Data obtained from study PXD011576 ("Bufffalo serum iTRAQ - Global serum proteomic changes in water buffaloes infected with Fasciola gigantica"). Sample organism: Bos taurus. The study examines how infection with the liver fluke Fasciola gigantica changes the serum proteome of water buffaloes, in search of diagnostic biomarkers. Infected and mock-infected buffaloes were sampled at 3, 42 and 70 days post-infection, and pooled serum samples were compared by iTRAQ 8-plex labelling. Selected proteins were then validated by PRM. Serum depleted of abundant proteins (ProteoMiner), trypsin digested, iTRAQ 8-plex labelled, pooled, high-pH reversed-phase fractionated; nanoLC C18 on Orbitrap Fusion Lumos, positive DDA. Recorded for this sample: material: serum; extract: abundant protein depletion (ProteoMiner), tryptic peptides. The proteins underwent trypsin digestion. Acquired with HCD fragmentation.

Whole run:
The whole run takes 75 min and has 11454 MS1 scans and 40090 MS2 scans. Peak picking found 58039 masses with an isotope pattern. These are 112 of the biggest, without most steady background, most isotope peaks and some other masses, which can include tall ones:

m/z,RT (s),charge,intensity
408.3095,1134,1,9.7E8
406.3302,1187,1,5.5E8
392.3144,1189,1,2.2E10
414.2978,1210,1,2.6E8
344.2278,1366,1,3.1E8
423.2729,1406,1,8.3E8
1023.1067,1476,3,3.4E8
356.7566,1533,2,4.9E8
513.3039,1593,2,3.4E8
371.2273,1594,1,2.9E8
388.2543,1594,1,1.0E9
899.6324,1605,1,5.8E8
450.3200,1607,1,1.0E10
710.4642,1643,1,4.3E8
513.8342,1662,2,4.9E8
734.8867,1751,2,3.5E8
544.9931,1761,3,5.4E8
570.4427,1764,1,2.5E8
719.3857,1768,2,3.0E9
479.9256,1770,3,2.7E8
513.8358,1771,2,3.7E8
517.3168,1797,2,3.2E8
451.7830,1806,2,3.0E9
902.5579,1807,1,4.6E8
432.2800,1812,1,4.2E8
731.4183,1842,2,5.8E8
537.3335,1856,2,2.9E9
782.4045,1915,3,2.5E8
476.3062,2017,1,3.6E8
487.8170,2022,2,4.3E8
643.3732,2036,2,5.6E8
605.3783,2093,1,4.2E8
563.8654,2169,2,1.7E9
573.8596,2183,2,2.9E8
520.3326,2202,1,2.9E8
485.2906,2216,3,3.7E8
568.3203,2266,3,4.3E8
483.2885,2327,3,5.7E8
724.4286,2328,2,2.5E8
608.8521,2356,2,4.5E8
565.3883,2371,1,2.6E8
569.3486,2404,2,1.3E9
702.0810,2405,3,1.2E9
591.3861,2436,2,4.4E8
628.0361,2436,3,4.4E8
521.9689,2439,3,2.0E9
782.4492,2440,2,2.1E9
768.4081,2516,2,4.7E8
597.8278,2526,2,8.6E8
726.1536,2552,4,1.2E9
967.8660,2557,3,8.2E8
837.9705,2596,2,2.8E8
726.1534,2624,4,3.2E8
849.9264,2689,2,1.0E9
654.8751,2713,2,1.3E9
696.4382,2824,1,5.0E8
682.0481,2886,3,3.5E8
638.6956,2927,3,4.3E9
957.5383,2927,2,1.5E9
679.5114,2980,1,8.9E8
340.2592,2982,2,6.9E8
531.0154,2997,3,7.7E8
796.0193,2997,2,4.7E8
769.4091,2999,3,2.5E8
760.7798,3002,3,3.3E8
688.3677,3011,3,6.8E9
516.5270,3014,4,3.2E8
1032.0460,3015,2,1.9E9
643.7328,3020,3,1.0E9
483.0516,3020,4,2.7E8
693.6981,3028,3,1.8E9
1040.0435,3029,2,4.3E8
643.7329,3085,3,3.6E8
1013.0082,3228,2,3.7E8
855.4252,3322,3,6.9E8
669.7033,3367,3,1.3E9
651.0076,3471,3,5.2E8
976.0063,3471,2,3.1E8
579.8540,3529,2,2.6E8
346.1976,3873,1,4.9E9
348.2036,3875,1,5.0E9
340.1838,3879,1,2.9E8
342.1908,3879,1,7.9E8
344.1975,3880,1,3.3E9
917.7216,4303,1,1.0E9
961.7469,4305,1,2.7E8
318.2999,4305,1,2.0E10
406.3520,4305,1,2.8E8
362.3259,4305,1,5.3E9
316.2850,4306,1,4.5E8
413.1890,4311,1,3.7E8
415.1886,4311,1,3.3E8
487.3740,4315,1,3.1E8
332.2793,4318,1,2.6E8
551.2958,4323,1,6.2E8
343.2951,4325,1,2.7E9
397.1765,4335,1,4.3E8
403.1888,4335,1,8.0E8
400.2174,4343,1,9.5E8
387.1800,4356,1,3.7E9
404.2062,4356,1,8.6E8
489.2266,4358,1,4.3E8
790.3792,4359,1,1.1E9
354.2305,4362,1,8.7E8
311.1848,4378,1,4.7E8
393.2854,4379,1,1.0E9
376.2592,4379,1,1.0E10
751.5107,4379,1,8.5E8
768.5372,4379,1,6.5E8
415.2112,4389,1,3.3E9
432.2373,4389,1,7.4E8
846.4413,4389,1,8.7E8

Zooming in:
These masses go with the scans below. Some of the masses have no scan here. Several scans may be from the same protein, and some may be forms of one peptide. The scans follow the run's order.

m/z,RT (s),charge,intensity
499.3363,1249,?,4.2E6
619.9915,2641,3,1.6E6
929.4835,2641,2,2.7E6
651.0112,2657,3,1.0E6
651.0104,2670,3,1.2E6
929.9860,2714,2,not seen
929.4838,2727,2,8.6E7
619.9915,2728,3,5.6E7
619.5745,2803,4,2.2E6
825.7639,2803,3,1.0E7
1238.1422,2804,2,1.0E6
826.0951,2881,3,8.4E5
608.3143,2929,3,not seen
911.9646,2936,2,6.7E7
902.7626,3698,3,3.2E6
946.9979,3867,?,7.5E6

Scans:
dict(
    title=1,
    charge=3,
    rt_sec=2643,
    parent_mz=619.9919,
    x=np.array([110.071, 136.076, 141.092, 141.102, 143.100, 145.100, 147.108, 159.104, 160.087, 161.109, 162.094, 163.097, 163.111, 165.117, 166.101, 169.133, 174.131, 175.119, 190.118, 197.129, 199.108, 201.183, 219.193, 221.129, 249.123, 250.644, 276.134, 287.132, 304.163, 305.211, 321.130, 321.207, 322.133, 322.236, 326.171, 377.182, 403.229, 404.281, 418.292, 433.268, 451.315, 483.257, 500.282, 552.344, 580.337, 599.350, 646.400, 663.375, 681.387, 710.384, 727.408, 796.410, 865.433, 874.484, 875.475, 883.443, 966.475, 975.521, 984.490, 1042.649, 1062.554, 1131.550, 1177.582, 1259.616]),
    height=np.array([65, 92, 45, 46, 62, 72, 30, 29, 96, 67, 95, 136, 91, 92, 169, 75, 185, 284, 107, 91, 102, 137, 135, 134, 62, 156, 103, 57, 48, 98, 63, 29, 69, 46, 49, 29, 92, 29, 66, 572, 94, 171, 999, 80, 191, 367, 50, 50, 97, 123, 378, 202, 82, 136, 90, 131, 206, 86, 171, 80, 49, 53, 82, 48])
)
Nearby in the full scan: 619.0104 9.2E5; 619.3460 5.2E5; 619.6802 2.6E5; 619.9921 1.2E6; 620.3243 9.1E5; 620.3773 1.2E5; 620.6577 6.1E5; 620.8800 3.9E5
Putative peptide: (+304.21)-QFTDSTFQVPVQ(+0.98)R
Conf.: confident, 99%
Explained peaks:
m/z 175.119: y1+
m/z 304.163: y2+
m/z 403.229: y3+
m/z 500.282: y4+
m/z 250.644: y4++
m/z 599.350: y5+
m/z 727.408: y6+
m/z 874.484: y7+
m/z 975.521: y8+
m/z 1062.554: y9+
m/z 1177.582: y10+
m/z 433.268: b1+
m/z 580.337: b2+
m/z 681.387: b3+
m/z 796.410: b4+
m/z 883.443: b5+
m/z 984.490: b6+
m/z 1131.550: b7+
m/z 1259.616: b8+
m/z 287.132: y2-NH3+
m/z 483.257: y4-NH3+
m/z 710.384: y6-NH3+
m/z 663.375: b3-H2O+
m/z 865.433: b5-H2O+
m/z 966.475: b6-H2O+
m/z 552.344: a2+
m/z 169.133: VP-CO internal
m/z 197.129: VP internal
m/z 221.129: FT-CO internal
m/z 249.123: FT internal
m/z 276.134: FQ internal
m/z 326.171: PVQ(+0.98) internal
m/z 377.182: TFQ internal
m/z 305.211: whole tag

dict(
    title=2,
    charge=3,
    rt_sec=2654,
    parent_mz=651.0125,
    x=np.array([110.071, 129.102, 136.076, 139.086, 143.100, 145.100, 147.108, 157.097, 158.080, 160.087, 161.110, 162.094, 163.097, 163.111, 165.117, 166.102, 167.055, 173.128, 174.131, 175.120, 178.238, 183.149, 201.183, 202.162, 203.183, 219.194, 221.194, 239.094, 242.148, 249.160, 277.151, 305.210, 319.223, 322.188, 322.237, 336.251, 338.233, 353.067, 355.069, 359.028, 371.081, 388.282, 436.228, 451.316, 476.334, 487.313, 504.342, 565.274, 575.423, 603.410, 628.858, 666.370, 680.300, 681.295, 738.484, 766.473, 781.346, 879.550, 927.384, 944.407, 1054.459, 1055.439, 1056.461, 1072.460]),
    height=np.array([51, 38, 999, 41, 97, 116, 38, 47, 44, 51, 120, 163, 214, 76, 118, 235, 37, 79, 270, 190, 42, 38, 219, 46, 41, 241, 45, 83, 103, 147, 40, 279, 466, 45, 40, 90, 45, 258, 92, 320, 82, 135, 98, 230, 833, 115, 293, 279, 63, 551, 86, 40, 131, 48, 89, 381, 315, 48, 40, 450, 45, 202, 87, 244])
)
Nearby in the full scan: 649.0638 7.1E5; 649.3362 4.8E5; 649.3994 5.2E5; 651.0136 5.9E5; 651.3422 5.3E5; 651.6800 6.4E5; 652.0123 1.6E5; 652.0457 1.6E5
Putative peptide: K(+304.21)AVYLQYTDENFR
Conf.: confident, 98%
Explained peaks:
m/z 175.120: y1+
m/z 322.188: y2+
m/z 436.228: y3+
m/z 565.274: y4+
m/z 680.300: y5+
m/z 781.346: y6+
m/z 944.407: y7+
m/z 1072.460: y8+
m/z 504.342: b2+
m/z 603.410: b3+
m/z 766.473: b4+
m/z 879.550: b5+
m/z 927.384: y7-NH3+
m/z 1054.459: y8-H2O+
m/z 1055.439: y8-NH3+
m/z 487.313: b2-NH3+
m/z 575.423: a3+
m/z 738.484: a4+
m/z 242.148: LQ internal
m/z 249.160: YL-CO internal
m/z 277.151: YL internal
m/z 136.076: Imm-Y
m/z 305.210: whole tag

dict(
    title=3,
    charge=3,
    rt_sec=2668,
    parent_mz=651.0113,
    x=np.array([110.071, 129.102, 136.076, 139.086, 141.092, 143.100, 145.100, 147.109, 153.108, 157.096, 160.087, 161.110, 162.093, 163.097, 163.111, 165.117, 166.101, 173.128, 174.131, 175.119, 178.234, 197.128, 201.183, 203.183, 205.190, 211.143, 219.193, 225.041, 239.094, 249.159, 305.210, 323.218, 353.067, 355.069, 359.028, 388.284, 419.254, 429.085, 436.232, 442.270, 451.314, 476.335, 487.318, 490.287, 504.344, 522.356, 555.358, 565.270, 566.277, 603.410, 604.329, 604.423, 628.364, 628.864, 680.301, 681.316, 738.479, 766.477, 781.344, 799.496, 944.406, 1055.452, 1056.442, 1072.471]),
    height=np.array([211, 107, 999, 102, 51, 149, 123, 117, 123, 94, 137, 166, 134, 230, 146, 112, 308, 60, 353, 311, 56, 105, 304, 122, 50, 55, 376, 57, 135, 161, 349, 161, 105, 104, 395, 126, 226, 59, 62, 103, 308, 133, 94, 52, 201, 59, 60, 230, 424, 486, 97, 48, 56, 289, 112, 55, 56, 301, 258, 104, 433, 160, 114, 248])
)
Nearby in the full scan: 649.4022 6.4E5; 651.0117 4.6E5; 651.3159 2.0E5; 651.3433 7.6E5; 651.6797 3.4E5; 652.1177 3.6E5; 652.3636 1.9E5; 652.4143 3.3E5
Same precursor as scan 2 and at about the same time. Recurring here: scan 2's b4+, y1+, y3+, y4+, y5+, y6+, y7+ and y8+.
Putative peptide: K(+304.21)AVYLQYTDENFR
Conf.: probable, 95%
Explained peaks:
m/z 175.119: y1+
m/z 436.232: y3+
m/z 565.270: y4+
m/z 680.301: y5+
m/z 781.344: y6+
m/z 944.406: y7+
m/z 1072.471: y8+
m/z 504.344: b2+
m/z 603.410: b3+
m/z 766.477: b4+
m/z 1055.452: y8-NH3+
m/z 487.318: b2-NH3+
m/z 738.479: a4+
m/z 136.076: Imm-Y
m/z 305.210: whole tag

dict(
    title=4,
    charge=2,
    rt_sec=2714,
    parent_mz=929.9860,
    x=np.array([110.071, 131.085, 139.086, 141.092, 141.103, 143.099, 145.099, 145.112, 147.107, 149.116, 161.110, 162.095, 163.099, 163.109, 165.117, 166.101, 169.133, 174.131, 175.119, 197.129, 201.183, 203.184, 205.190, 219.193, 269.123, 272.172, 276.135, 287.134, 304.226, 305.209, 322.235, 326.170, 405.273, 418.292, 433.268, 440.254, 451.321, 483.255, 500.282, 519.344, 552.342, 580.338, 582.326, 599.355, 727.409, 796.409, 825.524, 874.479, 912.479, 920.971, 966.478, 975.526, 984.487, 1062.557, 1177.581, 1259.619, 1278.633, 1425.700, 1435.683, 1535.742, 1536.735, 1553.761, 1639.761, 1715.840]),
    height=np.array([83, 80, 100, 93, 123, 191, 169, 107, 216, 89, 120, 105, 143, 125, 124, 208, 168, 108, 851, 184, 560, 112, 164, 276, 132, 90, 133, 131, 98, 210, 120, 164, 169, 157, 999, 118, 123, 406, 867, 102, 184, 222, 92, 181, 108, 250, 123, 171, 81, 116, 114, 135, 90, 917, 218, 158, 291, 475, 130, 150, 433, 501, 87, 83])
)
Putative peptide: (+304.21)-QFTDSTFQVPVQ(+0.98)R selected as M+1
Conf.: probable, 90%
Explained peaks:
m/z 175.119: y1+
m/z 500.282: y4+
m/z 599.355: y5+
m/z 727.409: y6+
m/z 874.479: y7+
m/z 975.526: y8+
m/z 1062.557: y9+
m/z 1177.581: y10+
m/z 1278.633: y11+
m/z 1425.700: y12+
m/z 433.268: b1+
m/z 580.338: b2+
m/z 796.409: b4+
m/z 984.487: b6+
m/z 1259.619: b8+
m/z 287.134: y2-NH3+
m/z 483.255: y4-NH3+
m/z 582.326: y5-NH3+
m/z 966.478: b6-H2O+
m/z 405.273: a1+
m/z 552.342: a2+
m/z 920.971: p-NH3++
m/z 169.133: VP-CO internal
m/z 197.129: VP internal
m/z 276.135: FQ internal
m/z 326.170: PVQ(+0.98) internal

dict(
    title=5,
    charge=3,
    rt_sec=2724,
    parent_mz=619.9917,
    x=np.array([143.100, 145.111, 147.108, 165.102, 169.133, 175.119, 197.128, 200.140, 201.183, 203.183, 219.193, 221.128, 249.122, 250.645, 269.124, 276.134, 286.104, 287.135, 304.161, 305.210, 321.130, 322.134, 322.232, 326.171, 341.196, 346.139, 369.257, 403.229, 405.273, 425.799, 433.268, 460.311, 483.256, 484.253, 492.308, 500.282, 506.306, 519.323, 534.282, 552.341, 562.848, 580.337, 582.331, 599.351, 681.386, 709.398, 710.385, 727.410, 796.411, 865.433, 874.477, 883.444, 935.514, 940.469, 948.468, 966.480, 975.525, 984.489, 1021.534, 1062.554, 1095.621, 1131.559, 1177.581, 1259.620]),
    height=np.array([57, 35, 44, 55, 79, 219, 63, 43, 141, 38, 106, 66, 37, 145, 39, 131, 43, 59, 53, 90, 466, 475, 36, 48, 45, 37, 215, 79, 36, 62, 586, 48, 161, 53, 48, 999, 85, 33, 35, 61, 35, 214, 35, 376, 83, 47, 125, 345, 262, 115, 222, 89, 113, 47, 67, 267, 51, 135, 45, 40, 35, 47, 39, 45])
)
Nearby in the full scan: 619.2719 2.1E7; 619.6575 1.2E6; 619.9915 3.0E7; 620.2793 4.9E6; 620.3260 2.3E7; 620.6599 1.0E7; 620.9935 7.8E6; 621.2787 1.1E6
Same precursor as scan 1. Recurring here: that scan's y4+, y4++, y5+, y6+, y7+, y8+, y9+ and y10+.
Putative peptide: (+304.21)-QFTDSTFQVPVQ(+0.98)R
Conf.: confident, 99%
Explained peaks:
m/z 175.119: y1+
m/z 304.161: y2+
m/z 403.229: y3+
m/z 500.282: y4+
m/z 250.645: y4++
m/z 599.351: y5+
m/z 727.410: y6+
m/z 874.477: y7+
m/z 975.525: y8+
m/z 1062.554: y9+
m/z 1177.581: y10+
m/z 433.268: b1+
m/z 580.337: b2+
m/z 681.386: b3+
m/z 796.411: b4+
m/z 883.444: b5+
m/z 984.489: b6+
m/z 1131.559: b7+
m/z 1259.620: b8+
m/z 287.135: y2-NH3+
m/z 483.256: y4-NH3+
m/z 710.385: y6-NH3+
m/z 865.433: b5-H2O+
m/z 966.480: b6-H2O+
m/z 405.273: a1+
m/z 552.341: a2+
m/z 169.133: VP-CO internal
m/z 197.128: VP internal
m/z 221.128: FT-CO internal
m/z 249.122: FT internal
m/z 276.134: FQ internal
m/z 326.171: PVQ(+0.98) internal
m/z 305.210: whole tag

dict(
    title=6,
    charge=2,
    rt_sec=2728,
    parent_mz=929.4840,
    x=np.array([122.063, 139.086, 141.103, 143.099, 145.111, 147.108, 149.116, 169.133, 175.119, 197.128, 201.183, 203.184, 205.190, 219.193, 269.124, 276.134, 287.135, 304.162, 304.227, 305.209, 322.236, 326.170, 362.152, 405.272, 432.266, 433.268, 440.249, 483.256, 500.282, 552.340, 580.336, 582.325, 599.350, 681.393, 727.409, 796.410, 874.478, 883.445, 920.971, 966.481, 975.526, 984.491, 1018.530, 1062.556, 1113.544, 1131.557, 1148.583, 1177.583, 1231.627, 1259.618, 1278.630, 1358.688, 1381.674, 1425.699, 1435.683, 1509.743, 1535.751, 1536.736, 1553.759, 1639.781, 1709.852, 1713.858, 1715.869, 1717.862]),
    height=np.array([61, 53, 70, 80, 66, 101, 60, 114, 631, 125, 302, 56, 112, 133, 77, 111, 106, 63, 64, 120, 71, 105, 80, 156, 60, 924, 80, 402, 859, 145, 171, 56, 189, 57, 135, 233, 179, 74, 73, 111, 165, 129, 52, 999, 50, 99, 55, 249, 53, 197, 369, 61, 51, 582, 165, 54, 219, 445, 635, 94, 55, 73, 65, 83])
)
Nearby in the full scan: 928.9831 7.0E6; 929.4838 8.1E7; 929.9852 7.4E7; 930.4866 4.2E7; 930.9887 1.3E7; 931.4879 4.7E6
Same neutral mass as scan 5, in a different charge state and at about the same time. Shared peaks include that scan's y2+, y4+, y5+, y6+, y7+, y8+, y9+ and y10+.
Putative peptide: (+304.21)-QFTDSTFQVPVQ(+0.98)R
Conf.: confident, 99%
Explained peaks:
m/z 175.119: y1+
m/z 304.162: y2+
m/z 500.282: y4+
m/z 599.350: y5+
m/z 727.409: y6+
m/z 874.478: y7+
m/z 975.526: y8+
m/z 1062.556: y9+
m/z 1177.583: y10+
m/z 1278.630: y11+
m/z 1425.699: y12+
m/z 433.268: b1+
m/z 580.336: b2+
m/z 681.393: b3+
m/z 796.410: b4+
m/z 883.445: b5+
m/z 984.491: b6+
m/z 1131.557: b7+
m/z 1259.618: b8+
m/z 1358.688: b9+
m/z 287.135: y2-NH3+
m/z 483.256: y4-NH3+
m/z 582.325: y5-NH3+
m/z 966.481: b6-H2O+
m/z 1113.544: b7-H2O+
m/z 405.272: a1+
m/z 552.340: a2+
m/z 1231.627: a8+
m/z 920.971: p-NH3++
m/z 169.133: VP-CO internal
m/z 197.128: VP internal
m/z 276.134: FQ internal
m/z 326.170: PVQ(+0.98) internal

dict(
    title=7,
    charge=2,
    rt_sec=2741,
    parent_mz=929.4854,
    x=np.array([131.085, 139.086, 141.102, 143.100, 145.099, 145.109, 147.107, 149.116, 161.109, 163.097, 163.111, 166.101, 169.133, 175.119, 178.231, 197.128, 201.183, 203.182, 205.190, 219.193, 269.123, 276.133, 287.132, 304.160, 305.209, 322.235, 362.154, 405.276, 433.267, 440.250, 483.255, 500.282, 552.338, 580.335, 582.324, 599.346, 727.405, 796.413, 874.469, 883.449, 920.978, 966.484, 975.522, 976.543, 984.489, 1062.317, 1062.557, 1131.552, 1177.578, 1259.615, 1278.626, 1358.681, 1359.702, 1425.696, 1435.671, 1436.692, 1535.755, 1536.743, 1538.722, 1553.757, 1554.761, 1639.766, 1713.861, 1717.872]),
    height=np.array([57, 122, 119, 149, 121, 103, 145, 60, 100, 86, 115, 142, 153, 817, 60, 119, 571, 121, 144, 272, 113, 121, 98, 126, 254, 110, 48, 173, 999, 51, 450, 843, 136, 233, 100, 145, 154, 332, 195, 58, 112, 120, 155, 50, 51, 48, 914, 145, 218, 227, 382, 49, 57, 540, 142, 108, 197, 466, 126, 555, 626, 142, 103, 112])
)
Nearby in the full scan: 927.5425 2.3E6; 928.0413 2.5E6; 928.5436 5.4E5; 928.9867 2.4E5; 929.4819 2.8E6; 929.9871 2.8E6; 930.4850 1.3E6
The same neutral mass as scan 1, in a different charge state, but 2 min later. Recurring here: that scan's y2+, y4+, y5+, y6+, y7+, y8+, y9+ and y10+.
Putative peptide: (+304.21)-QFTDSTFQVPVQ(+0.98)R
Conf.: confident, 99%
Explained peaks:
m/z 175.119: y1+
m/z 304.160: y2+
m/z 500.282: y4+
m/z 599.346: y5+
m/z 727.405: y6+
m/z 874.469: y7+
m/z 975.522: y8+
m/z 1062.557: y9+
m/z 1177.578: y10+
m/z 1278.626: y11+
m/z 1425.696: y12+
m/z 433.267: b1+
m/z 580.335: b2+
m/z 796.413: b4+
m/z 883.449: b5+
m/z 984.489: b6+
m/z 1131.552: b7+
m/z 1259.615: b8+
m/z 1358.681: b9+
m/z 287.132: y2-NH3+
m/z 483.255: y4-NH3+
m/z 582.324: y5-NH3+
m/z 966.484: b6-H2O+
m/z 405.276: a1+
m/z 552.338: a2+
m/z 920.978: p-NH3++
m/z 169.133: VP-CO internal
m/z 197.128: VP internal
m/z 276.133: FQ internal
m/z 305.209: whole tag

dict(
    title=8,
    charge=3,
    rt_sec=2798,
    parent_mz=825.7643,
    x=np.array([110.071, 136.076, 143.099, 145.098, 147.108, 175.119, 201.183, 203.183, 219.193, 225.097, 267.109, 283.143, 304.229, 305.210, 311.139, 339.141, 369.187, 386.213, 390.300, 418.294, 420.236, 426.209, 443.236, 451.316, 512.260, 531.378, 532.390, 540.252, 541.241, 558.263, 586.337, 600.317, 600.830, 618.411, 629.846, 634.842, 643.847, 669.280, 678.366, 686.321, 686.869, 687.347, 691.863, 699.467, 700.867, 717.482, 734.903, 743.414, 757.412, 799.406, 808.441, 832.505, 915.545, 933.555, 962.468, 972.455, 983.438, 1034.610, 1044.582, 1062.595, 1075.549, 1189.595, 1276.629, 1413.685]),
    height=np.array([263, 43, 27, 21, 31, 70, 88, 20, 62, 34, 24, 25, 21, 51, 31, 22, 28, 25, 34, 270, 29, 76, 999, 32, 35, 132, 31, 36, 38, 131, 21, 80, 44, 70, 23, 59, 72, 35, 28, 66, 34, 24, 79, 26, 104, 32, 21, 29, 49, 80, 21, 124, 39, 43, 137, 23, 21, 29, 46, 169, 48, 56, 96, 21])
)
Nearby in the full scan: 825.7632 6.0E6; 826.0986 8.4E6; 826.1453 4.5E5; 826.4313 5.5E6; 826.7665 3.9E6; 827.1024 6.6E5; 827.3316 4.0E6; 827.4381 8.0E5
Putative peptide: (+304.21)-LISVDTEHSNIYLQN(+0.98)GPNR
Conf.: confident, 99%
Explained peaks:
m/z 175.119: y1+
m/z 386.213: y3+
m/z 443.236: y4+
m/z 558.263: y5+
m/z 686.321: y6+
m/z 799.406: y7+
m/z 962.468: y8+
m/z 1075.549: y9+
m/z 1189.595: y10+
m/z 1276.629: y11+
m/z 1413.685: y12+
m/z 418.294: b1+
m/z 531.378: b2+
m/z 618.411: b3+
m/z 717.482: b4+
m/z 832.505: b5+
m/z 933.555: b6+
m/z 1062.595: b7+
m/z 643.847: b9++
m/z 700.867: b10++
m/z 757.412: b11++
m/z 369.187: y3-NH3+
m/z 426.209: y4-NH3+
m/z 541.241: y5-NH3+
m/z 699.467: b4-H2O+
m/z 915.545: b6-H2O+
m/z 1044.582: b7-H2O+
m/z 634.842: b9-H2O++
m/z 691.863: b10-H2O++
m/z 390.300: a1+
m/z 225.097: HS internal
m/z 267.109: EH internal
m/z 339.141: HSN internal
m/z 110.071: Imm-H
m/z 136.076: Imm-Y
m/z 305.210: whole tag

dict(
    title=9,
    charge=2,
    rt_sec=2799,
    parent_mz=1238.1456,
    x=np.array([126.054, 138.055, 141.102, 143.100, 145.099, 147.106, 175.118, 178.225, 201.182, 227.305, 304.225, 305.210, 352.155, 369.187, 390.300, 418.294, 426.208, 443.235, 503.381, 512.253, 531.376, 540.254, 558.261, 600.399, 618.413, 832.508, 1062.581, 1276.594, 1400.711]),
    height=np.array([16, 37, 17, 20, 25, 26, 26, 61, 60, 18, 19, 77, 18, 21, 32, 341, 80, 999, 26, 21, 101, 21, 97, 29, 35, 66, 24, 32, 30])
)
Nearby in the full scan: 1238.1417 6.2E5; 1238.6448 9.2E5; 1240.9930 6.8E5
Same neutral mass as scan 8, at another charge and at about the same time. Shared peaks include scan 8's b1+, b2+, b3+, b5+, b7+, y1+, y4+ and y5+.
Putative peptide: (+304.21)-LISVDTEHSNIYLQN(+0.98)GPNR
Conf.: probable, 90%
Explained peaks:
m/z 175.118: y1+
m/z 443.235: y4+
m/z 558.261: y5+
m/z 418.294: b1+
m/z 531.376: b2+
m/z 618.413: b3+
m/z 832.508: b5+
m/z 1062.581: b7+
m/z 1400.711: b10+
m/z 369.187: y3-NH3+
m/z 426.208: y4-NH3+
m/z 600.399: b3-H2O+
m/z 390.300: a1+
m/z 503.381: a2+
m/z 305.210: whole tag

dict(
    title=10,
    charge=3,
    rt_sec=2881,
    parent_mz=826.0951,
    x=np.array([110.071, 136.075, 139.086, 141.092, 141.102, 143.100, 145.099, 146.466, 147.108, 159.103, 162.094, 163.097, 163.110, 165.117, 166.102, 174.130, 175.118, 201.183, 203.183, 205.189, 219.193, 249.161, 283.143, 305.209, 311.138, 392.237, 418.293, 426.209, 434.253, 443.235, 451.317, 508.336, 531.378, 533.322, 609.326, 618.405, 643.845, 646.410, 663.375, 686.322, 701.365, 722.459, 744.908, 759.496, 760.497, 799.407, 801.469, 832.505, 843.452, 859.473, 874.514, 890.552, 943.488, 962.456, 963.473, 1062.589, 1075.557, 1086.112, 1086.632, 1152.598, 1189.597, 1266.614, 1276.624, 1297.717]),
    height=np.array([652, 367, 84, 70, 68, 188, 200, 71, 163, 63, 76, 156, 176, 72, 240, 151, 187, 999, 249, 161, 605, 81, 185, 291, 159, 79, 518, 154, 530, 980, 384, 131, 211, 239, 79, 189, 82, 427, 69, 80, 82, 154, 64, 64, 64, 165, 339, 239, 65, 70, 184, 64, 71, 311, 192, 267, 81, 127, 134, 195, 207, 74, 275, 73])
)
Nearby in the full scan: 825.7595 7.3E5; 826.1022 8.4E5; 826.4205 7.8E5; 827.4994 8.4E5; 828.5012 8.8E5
Putative peptide: (+304.21)-LISVDTEHSNIYLQN(+0.98)GPNR selected as M+1
Conf.: possible, 50%
Explained peaks:
m/z 175.118: y1+
m/z 443.235: y4+
m/z 686.322: y6+
m/z 799.407: y7+
m/z 962.456: y8+
m/z 1075.557: y9+
m/z 1189.597: y10+
m/z 1276.624: y11+
m/z 418.293: b1+
m/z 531.378: b2+
m/z 618.405: b3+
m/z 832.505: b5+
m/z 1062.589: b7+
m/z 643.845: b9++
m/z 426.209: y4-NH3+
m/z 110.071: Imm-H
m/z 136.075: Imm-Y
m/z 305.209: whole tag

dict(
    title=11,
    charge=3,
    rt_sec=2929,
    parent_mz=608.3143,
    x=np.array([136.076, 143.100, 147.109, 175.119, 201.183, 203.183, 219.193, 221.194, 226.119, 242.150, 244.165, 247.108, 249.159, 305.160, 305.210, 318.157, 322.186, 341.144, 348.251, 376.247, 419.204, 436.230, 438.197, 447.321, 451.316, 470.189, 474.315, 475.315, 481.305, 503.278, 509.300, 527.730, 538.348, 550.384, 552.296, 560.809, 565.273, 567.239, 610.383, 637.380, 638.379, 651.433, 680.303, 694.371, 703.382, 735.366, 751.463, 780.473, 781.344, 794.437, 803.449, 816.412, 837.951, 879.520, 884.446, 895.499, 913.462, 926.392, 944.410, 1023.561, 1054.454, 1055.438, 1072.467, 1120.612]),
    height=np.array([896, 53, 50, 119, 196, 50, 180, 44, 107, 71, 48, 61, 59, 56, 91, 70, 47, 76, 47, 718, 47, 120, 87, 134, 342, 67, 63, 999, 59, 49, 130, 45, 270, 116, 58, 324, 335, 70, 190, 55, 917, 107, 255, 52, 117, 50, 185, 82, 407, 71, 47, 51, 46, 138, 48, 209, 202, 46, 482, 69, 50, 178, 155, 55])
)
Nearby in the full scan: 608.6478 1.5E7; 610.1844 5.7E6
Compared with scan 3, this peptide measures about 128.09 Da lighter. Recurring here: scan 3's y1+, y3+, y4+, y5+, y6+, y7+ and y8+. Shifted by that mass: scan 3's b2+ to 376.247 (b1+ here), b3+ to 475.315 (b2+ here), b4+ to 638.379 (b3+ here).
Putative peptide: (+304.21)-AVYLQYTDENFR
Conf.: confident, 99%
Explained peaks:
m/z 175.119: y1+
m/z 322.186: y2+
m/z 436.230: y3+
m/z 565.273: y4+
m/z 680.303: y5+
m/z 781.344: y6+
m/z 944.410: y7+
m/z 1072.467: y8+
m/z 376.247: b1+
m/z 475.315: b2+
m/z 638.379: b3+
m/z 751.463: b4+
m/z 879.520: b5+
m/z 305.160: y2-NH3+
m/z 419.204: y3-NH3+
m/z 926.392: y7-H2O+
m/z 1054.454: y8-H2O+
m/z 1055.438: y8-NH3+
m/z 527.730: y8-H2O++
m/z 348.251: a1+
m/z 447.321: a2+
m/z 610.383: a3+
m/z 242.150: LQ internal
m/z 136.076: Imm-Y
m/z 305.210: whole tag

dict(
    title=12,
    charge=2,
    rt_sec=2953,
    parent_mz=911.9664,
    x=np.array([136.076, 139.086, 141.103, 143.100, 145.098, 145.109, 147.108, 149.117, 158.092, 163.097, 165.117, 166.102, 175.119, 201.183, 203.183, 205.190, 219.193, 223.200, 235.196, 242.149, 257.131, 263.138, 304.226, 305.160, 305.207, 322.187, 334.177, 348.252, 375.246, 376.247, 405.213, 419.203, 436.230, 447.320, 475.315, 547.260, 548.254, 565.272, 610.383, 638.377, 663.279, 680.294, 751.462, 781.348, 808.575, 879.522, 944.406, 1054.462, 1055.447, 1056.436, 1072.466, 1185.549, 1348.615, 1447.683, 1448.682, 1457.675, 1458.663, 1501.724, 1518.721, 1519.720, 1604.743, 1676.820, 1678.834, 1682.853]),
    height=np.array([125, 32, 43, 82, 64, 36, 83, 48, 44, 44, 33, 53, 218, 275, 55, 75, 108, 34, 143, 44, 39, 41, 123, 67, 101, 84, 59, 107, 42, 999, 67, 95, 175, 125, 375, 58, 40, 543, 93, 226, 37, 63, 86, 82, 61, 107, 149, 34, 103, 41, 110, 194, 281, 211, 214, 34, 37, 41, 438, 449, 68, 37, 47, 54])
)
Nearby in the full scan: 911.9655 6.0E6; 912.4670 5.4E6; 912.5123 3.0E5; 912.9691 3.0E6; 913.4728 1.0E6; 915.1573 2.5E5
The same neutral mass as scan 11, in a different charge state and at about the same time. Shared peaks include scan 11's y1+, y2+, y3+, y4+, y5+, y6+, y7+ and y8+.
Putative peptide: (+304.21)-AVYLQYTDENFR
Conf.: confident, 99%
Explained peaks:
m/z 175.119: y1+
m/z 322.187: y2+
m/z 436.230: y3+
m/z 565.272: y4+
m/z 680.294: y5+
m/z 781.348: y6+
m/z 944.406: y7+
m/z 1072.466: y8+
m/z 1185.549: y9+
m/z 1348.615: y10+
m/z 1447.683: y11+
m/z 376.247: b1+
m/z 475.315: b2+
m/z 638.377: b3+
m/z 751.462: b4+
m/z 879.522: b5+
m/z 1501.724: b10+
m/z 158.092: y1-NH3+
m/z 305.160: y2-NH3+
m/z 419.203: y3-NH3+
m/z 547.260: y4-H2O+
m/z 663.279: y5-NH3+
m/z 1054.462: y8-H2O+
m/z 1055.447: y8-NH3+
m/z 348.252: a1+
m/z 447.320: a2+
m/z 610.383: a3+
m/z 242.149: LQ internal
m/z 263.138: VY internal
m/z 405.213: YLQ internal
m/z 136.076: Imm-Y
m/z 1448.682: y11+ isotope

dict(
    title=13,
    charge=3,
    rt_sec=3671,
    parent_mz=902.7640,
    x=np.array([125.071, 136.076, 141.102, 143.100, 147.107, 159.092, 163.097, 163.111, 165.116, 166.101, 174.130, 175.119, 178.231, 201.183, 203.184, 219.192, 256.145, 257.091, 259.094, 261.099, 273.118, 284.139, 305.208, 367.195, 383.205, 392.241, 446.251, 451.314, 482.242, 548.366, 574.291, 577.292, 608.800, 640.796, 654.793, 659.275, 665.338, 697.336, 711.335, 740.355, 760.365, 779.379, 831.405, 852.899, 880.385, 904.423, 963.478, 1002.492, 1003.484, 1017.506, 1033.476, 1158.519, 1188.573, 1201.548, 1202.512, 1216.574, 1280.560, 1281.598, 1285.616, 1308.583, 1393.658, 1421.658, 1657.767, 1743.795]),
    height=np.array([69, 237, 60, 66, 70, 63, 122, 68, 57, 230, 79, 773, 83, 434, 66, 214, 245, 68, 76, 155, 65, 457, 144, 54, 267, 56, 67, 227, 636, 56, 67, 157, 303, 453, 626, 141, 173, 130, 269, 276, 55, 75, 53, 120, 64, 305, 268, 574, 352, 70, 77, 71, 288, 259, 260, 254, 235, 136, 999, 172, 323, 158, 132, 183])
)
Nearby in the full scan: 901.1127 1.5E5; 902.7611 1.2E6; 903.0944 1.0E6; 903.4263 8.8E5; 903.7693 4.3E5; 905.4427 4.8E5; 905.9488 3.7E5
Putative peptide: [+304.2054]-SGAGRDDSPC[+58.0055]IPWVYYSTVDR
Conf.: probable, 90%
Explained peaks:
m/z 175.119: y1+
m/z 577.292: y5+
m/z 740.355: y6+
m/z 1002.492: y8+
m/z 1188.573: y9+
m/z 1285.616: y10+
m/z 1743.795: y14+
m/z 392.241: b1+
m/z 963.478: b7+
m/z 482.242: b7++
m/z 574.291: b9++
m/z 1308.583: b10+
m/z 654.793: b10++
m/z 1421.658: b11+
m/z 711.335: b11++
m/z 852.899: b13++
m/z 273.118: y2-NH3+
m/z 1033.476: b8-NH3+
m/z 1393.658: a11+
m/z 256.145: PW-CO internal
m/z 284.139: PW internal
m/z 383.205: PWV internal
m/z 136.076: Imm-Y
m/z 159.092: Imm-W

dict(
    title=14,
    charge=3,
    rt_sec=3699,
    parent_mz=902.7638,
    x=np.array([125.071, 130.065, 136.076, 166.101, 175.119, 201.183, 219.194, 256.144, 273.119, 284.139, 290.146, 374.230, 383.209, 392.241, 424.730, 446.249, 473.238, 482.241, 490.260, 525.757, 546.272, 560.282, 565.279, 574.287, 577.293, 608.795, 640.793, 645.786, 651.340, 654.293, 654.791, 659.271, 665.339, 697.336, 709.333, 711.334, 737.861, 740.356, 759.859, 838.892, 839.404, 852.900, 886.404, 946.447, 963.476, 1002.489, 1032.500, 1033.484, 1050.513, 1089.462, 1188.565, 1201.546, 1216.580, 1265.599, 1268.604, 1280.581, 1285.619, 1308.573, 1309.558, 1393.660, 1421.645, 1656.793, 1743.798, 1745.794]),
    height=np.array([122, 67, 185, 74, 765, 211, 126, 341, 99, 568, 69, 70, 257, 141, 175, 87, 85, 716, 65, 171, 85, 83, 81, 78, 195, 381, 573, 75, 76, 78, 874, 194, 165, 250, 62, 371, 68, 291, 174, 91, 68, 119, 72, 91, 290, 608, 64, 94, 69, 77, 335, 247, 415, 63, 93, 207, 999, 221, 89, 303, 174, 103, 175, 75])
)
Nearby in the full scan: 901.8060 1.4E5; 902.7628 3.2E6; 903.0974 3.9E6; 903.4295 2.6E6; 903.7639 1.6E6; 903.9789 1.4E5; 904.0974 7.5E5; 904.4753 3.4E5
Same precursor as scan 13 and at about the same time. Shared peaks include scan 13's b13++, y1+, y5+, y6+, y8+, y9+, y10+ and y14+.
Putative peptide: [+304.2054]-SGAGRDDSPC[+58.0055]IPWVYYSTVDR
Conf.: probable, 90%
Explained peaks:
m/z 175.119: y1+
m/z 290.146: y2+
m/z 490.260: y4+
m/z 577.293: y5+
m/z 740.356: y6+
m/z 1002.489: y8+
m/z 1188.565: y9+
m/z 1285.619: y10+
m/z 1743.798: y14+
m/z 392.241: b1+
m/z 424.730: b6++
m/z 963.476: b7+
m/z 482.241: b7++
m/z 1050.513: b8+
m/z 525.757: b8++
m/z 574.287: b9++
m/z 1308.573: b10+
m/z 654.791: b10++
m/z 711.334: b11++
m/z 759.859: b12++
m/z 852.900: b13++
m/z 273.119: y2-NH3+
m/z 473.238: y4-NH3+
m/z 946.447: b7-NH3+
m/z 1032.500: b8-H2O+
m/z 1033.484: b8-NH3+
m/z 565.279: b9-H2O++
m/z 645.786: b10-H2O++
m/z 1280.581: a10+
m/z 256.144: PW-CO internal
m/z 284.139: PW internal
m/z 383.209: PWV internal
m/z 546.272: PWVY internal
m/z 709.333: PWVYY internal
m/z 136.076: Imm-Y

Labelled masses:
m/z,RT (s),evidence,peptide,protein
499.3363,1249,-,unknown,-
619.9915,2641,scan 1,(+304.21)-QFTDSTFQVPVQ(+0.98)R,ferroxidase (A0A3Q1NJB1)
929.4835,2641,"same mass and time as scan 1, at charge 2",(+304.21)-QFTDSTFQVPVQ(+0.98)R,ferroxidase (A0A3Q1NJB1)
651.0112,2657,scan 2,K(+304.21)AVYLQYTDENFR,ferroxidase (A0A3Q1NJB1)
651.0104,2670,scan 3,K(+304.21)AVYLQYTDENFR,ferroxidase (A0A3Q1NJB1)
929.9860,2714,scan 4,(+304.21)-QFTDSTFQVPVQ(+0.98)R selected as M+1,ferroxidase (A0A3Q1NJB1)
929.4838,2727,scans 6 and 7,(+304.21)-QFTDSTFQVPVQ(+0.98)R,ferroxidase (A0A3Q1NJB1)
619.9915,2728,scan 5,(+304.21)-QFTDSTFQVPVQ(+0.98)R,ferroxidase (A0A3Q1NJB1)
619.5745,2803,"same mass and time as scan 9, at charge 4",(+304.21)-LISVDTEHSNIYLQN(+0.98)GPNR,ferroxidase (A0A3Q1NJB1)
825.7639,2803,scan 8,(+304.21)-LISVDTEHSNIYLQN(+0.98)GPNR,ferroxidase (A0A3Q1NJB1)
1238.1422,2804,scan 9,(+304.21)-LISVDTEHSNIYLQN(+0.98)GPNR,ferroxidase (A0A3Q1NJB1)
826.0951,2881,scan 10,(+304.21)-LISVDTEHSNIYLQN(+0.98)GPNR selected as M+1 (only a guess),"ferroxidase (A0A3Q1NJB1), if the peptide is right"
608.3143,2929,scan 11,(+304.21)-AVYLQYTDENFR,ferroxidase (A0A3Q1NJB1)
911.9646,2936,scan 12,(+304.21)-AVYLQYTDENFR,ferroxidase (A0A3Q1NJB1)
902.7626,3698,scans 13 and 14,[+304.2054]-SGAGRDDSPC[+58.0055]IPWVYYSTVDR,ferroxidase (A0A3Q1NJB1)
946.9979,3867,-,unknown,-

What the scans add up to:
- Scans 1, 2, 3, 4, 5, 6, 7, 8, 9, 11, 12, 13 and 14: 5 peptides of ferroxidase (CP, A0A3Q1NJB1, Bos taurus). These scans cover residues 44-62, 69-81, 781-793 and 860-880 of its 1060 residues. Scan 10 may belong here too.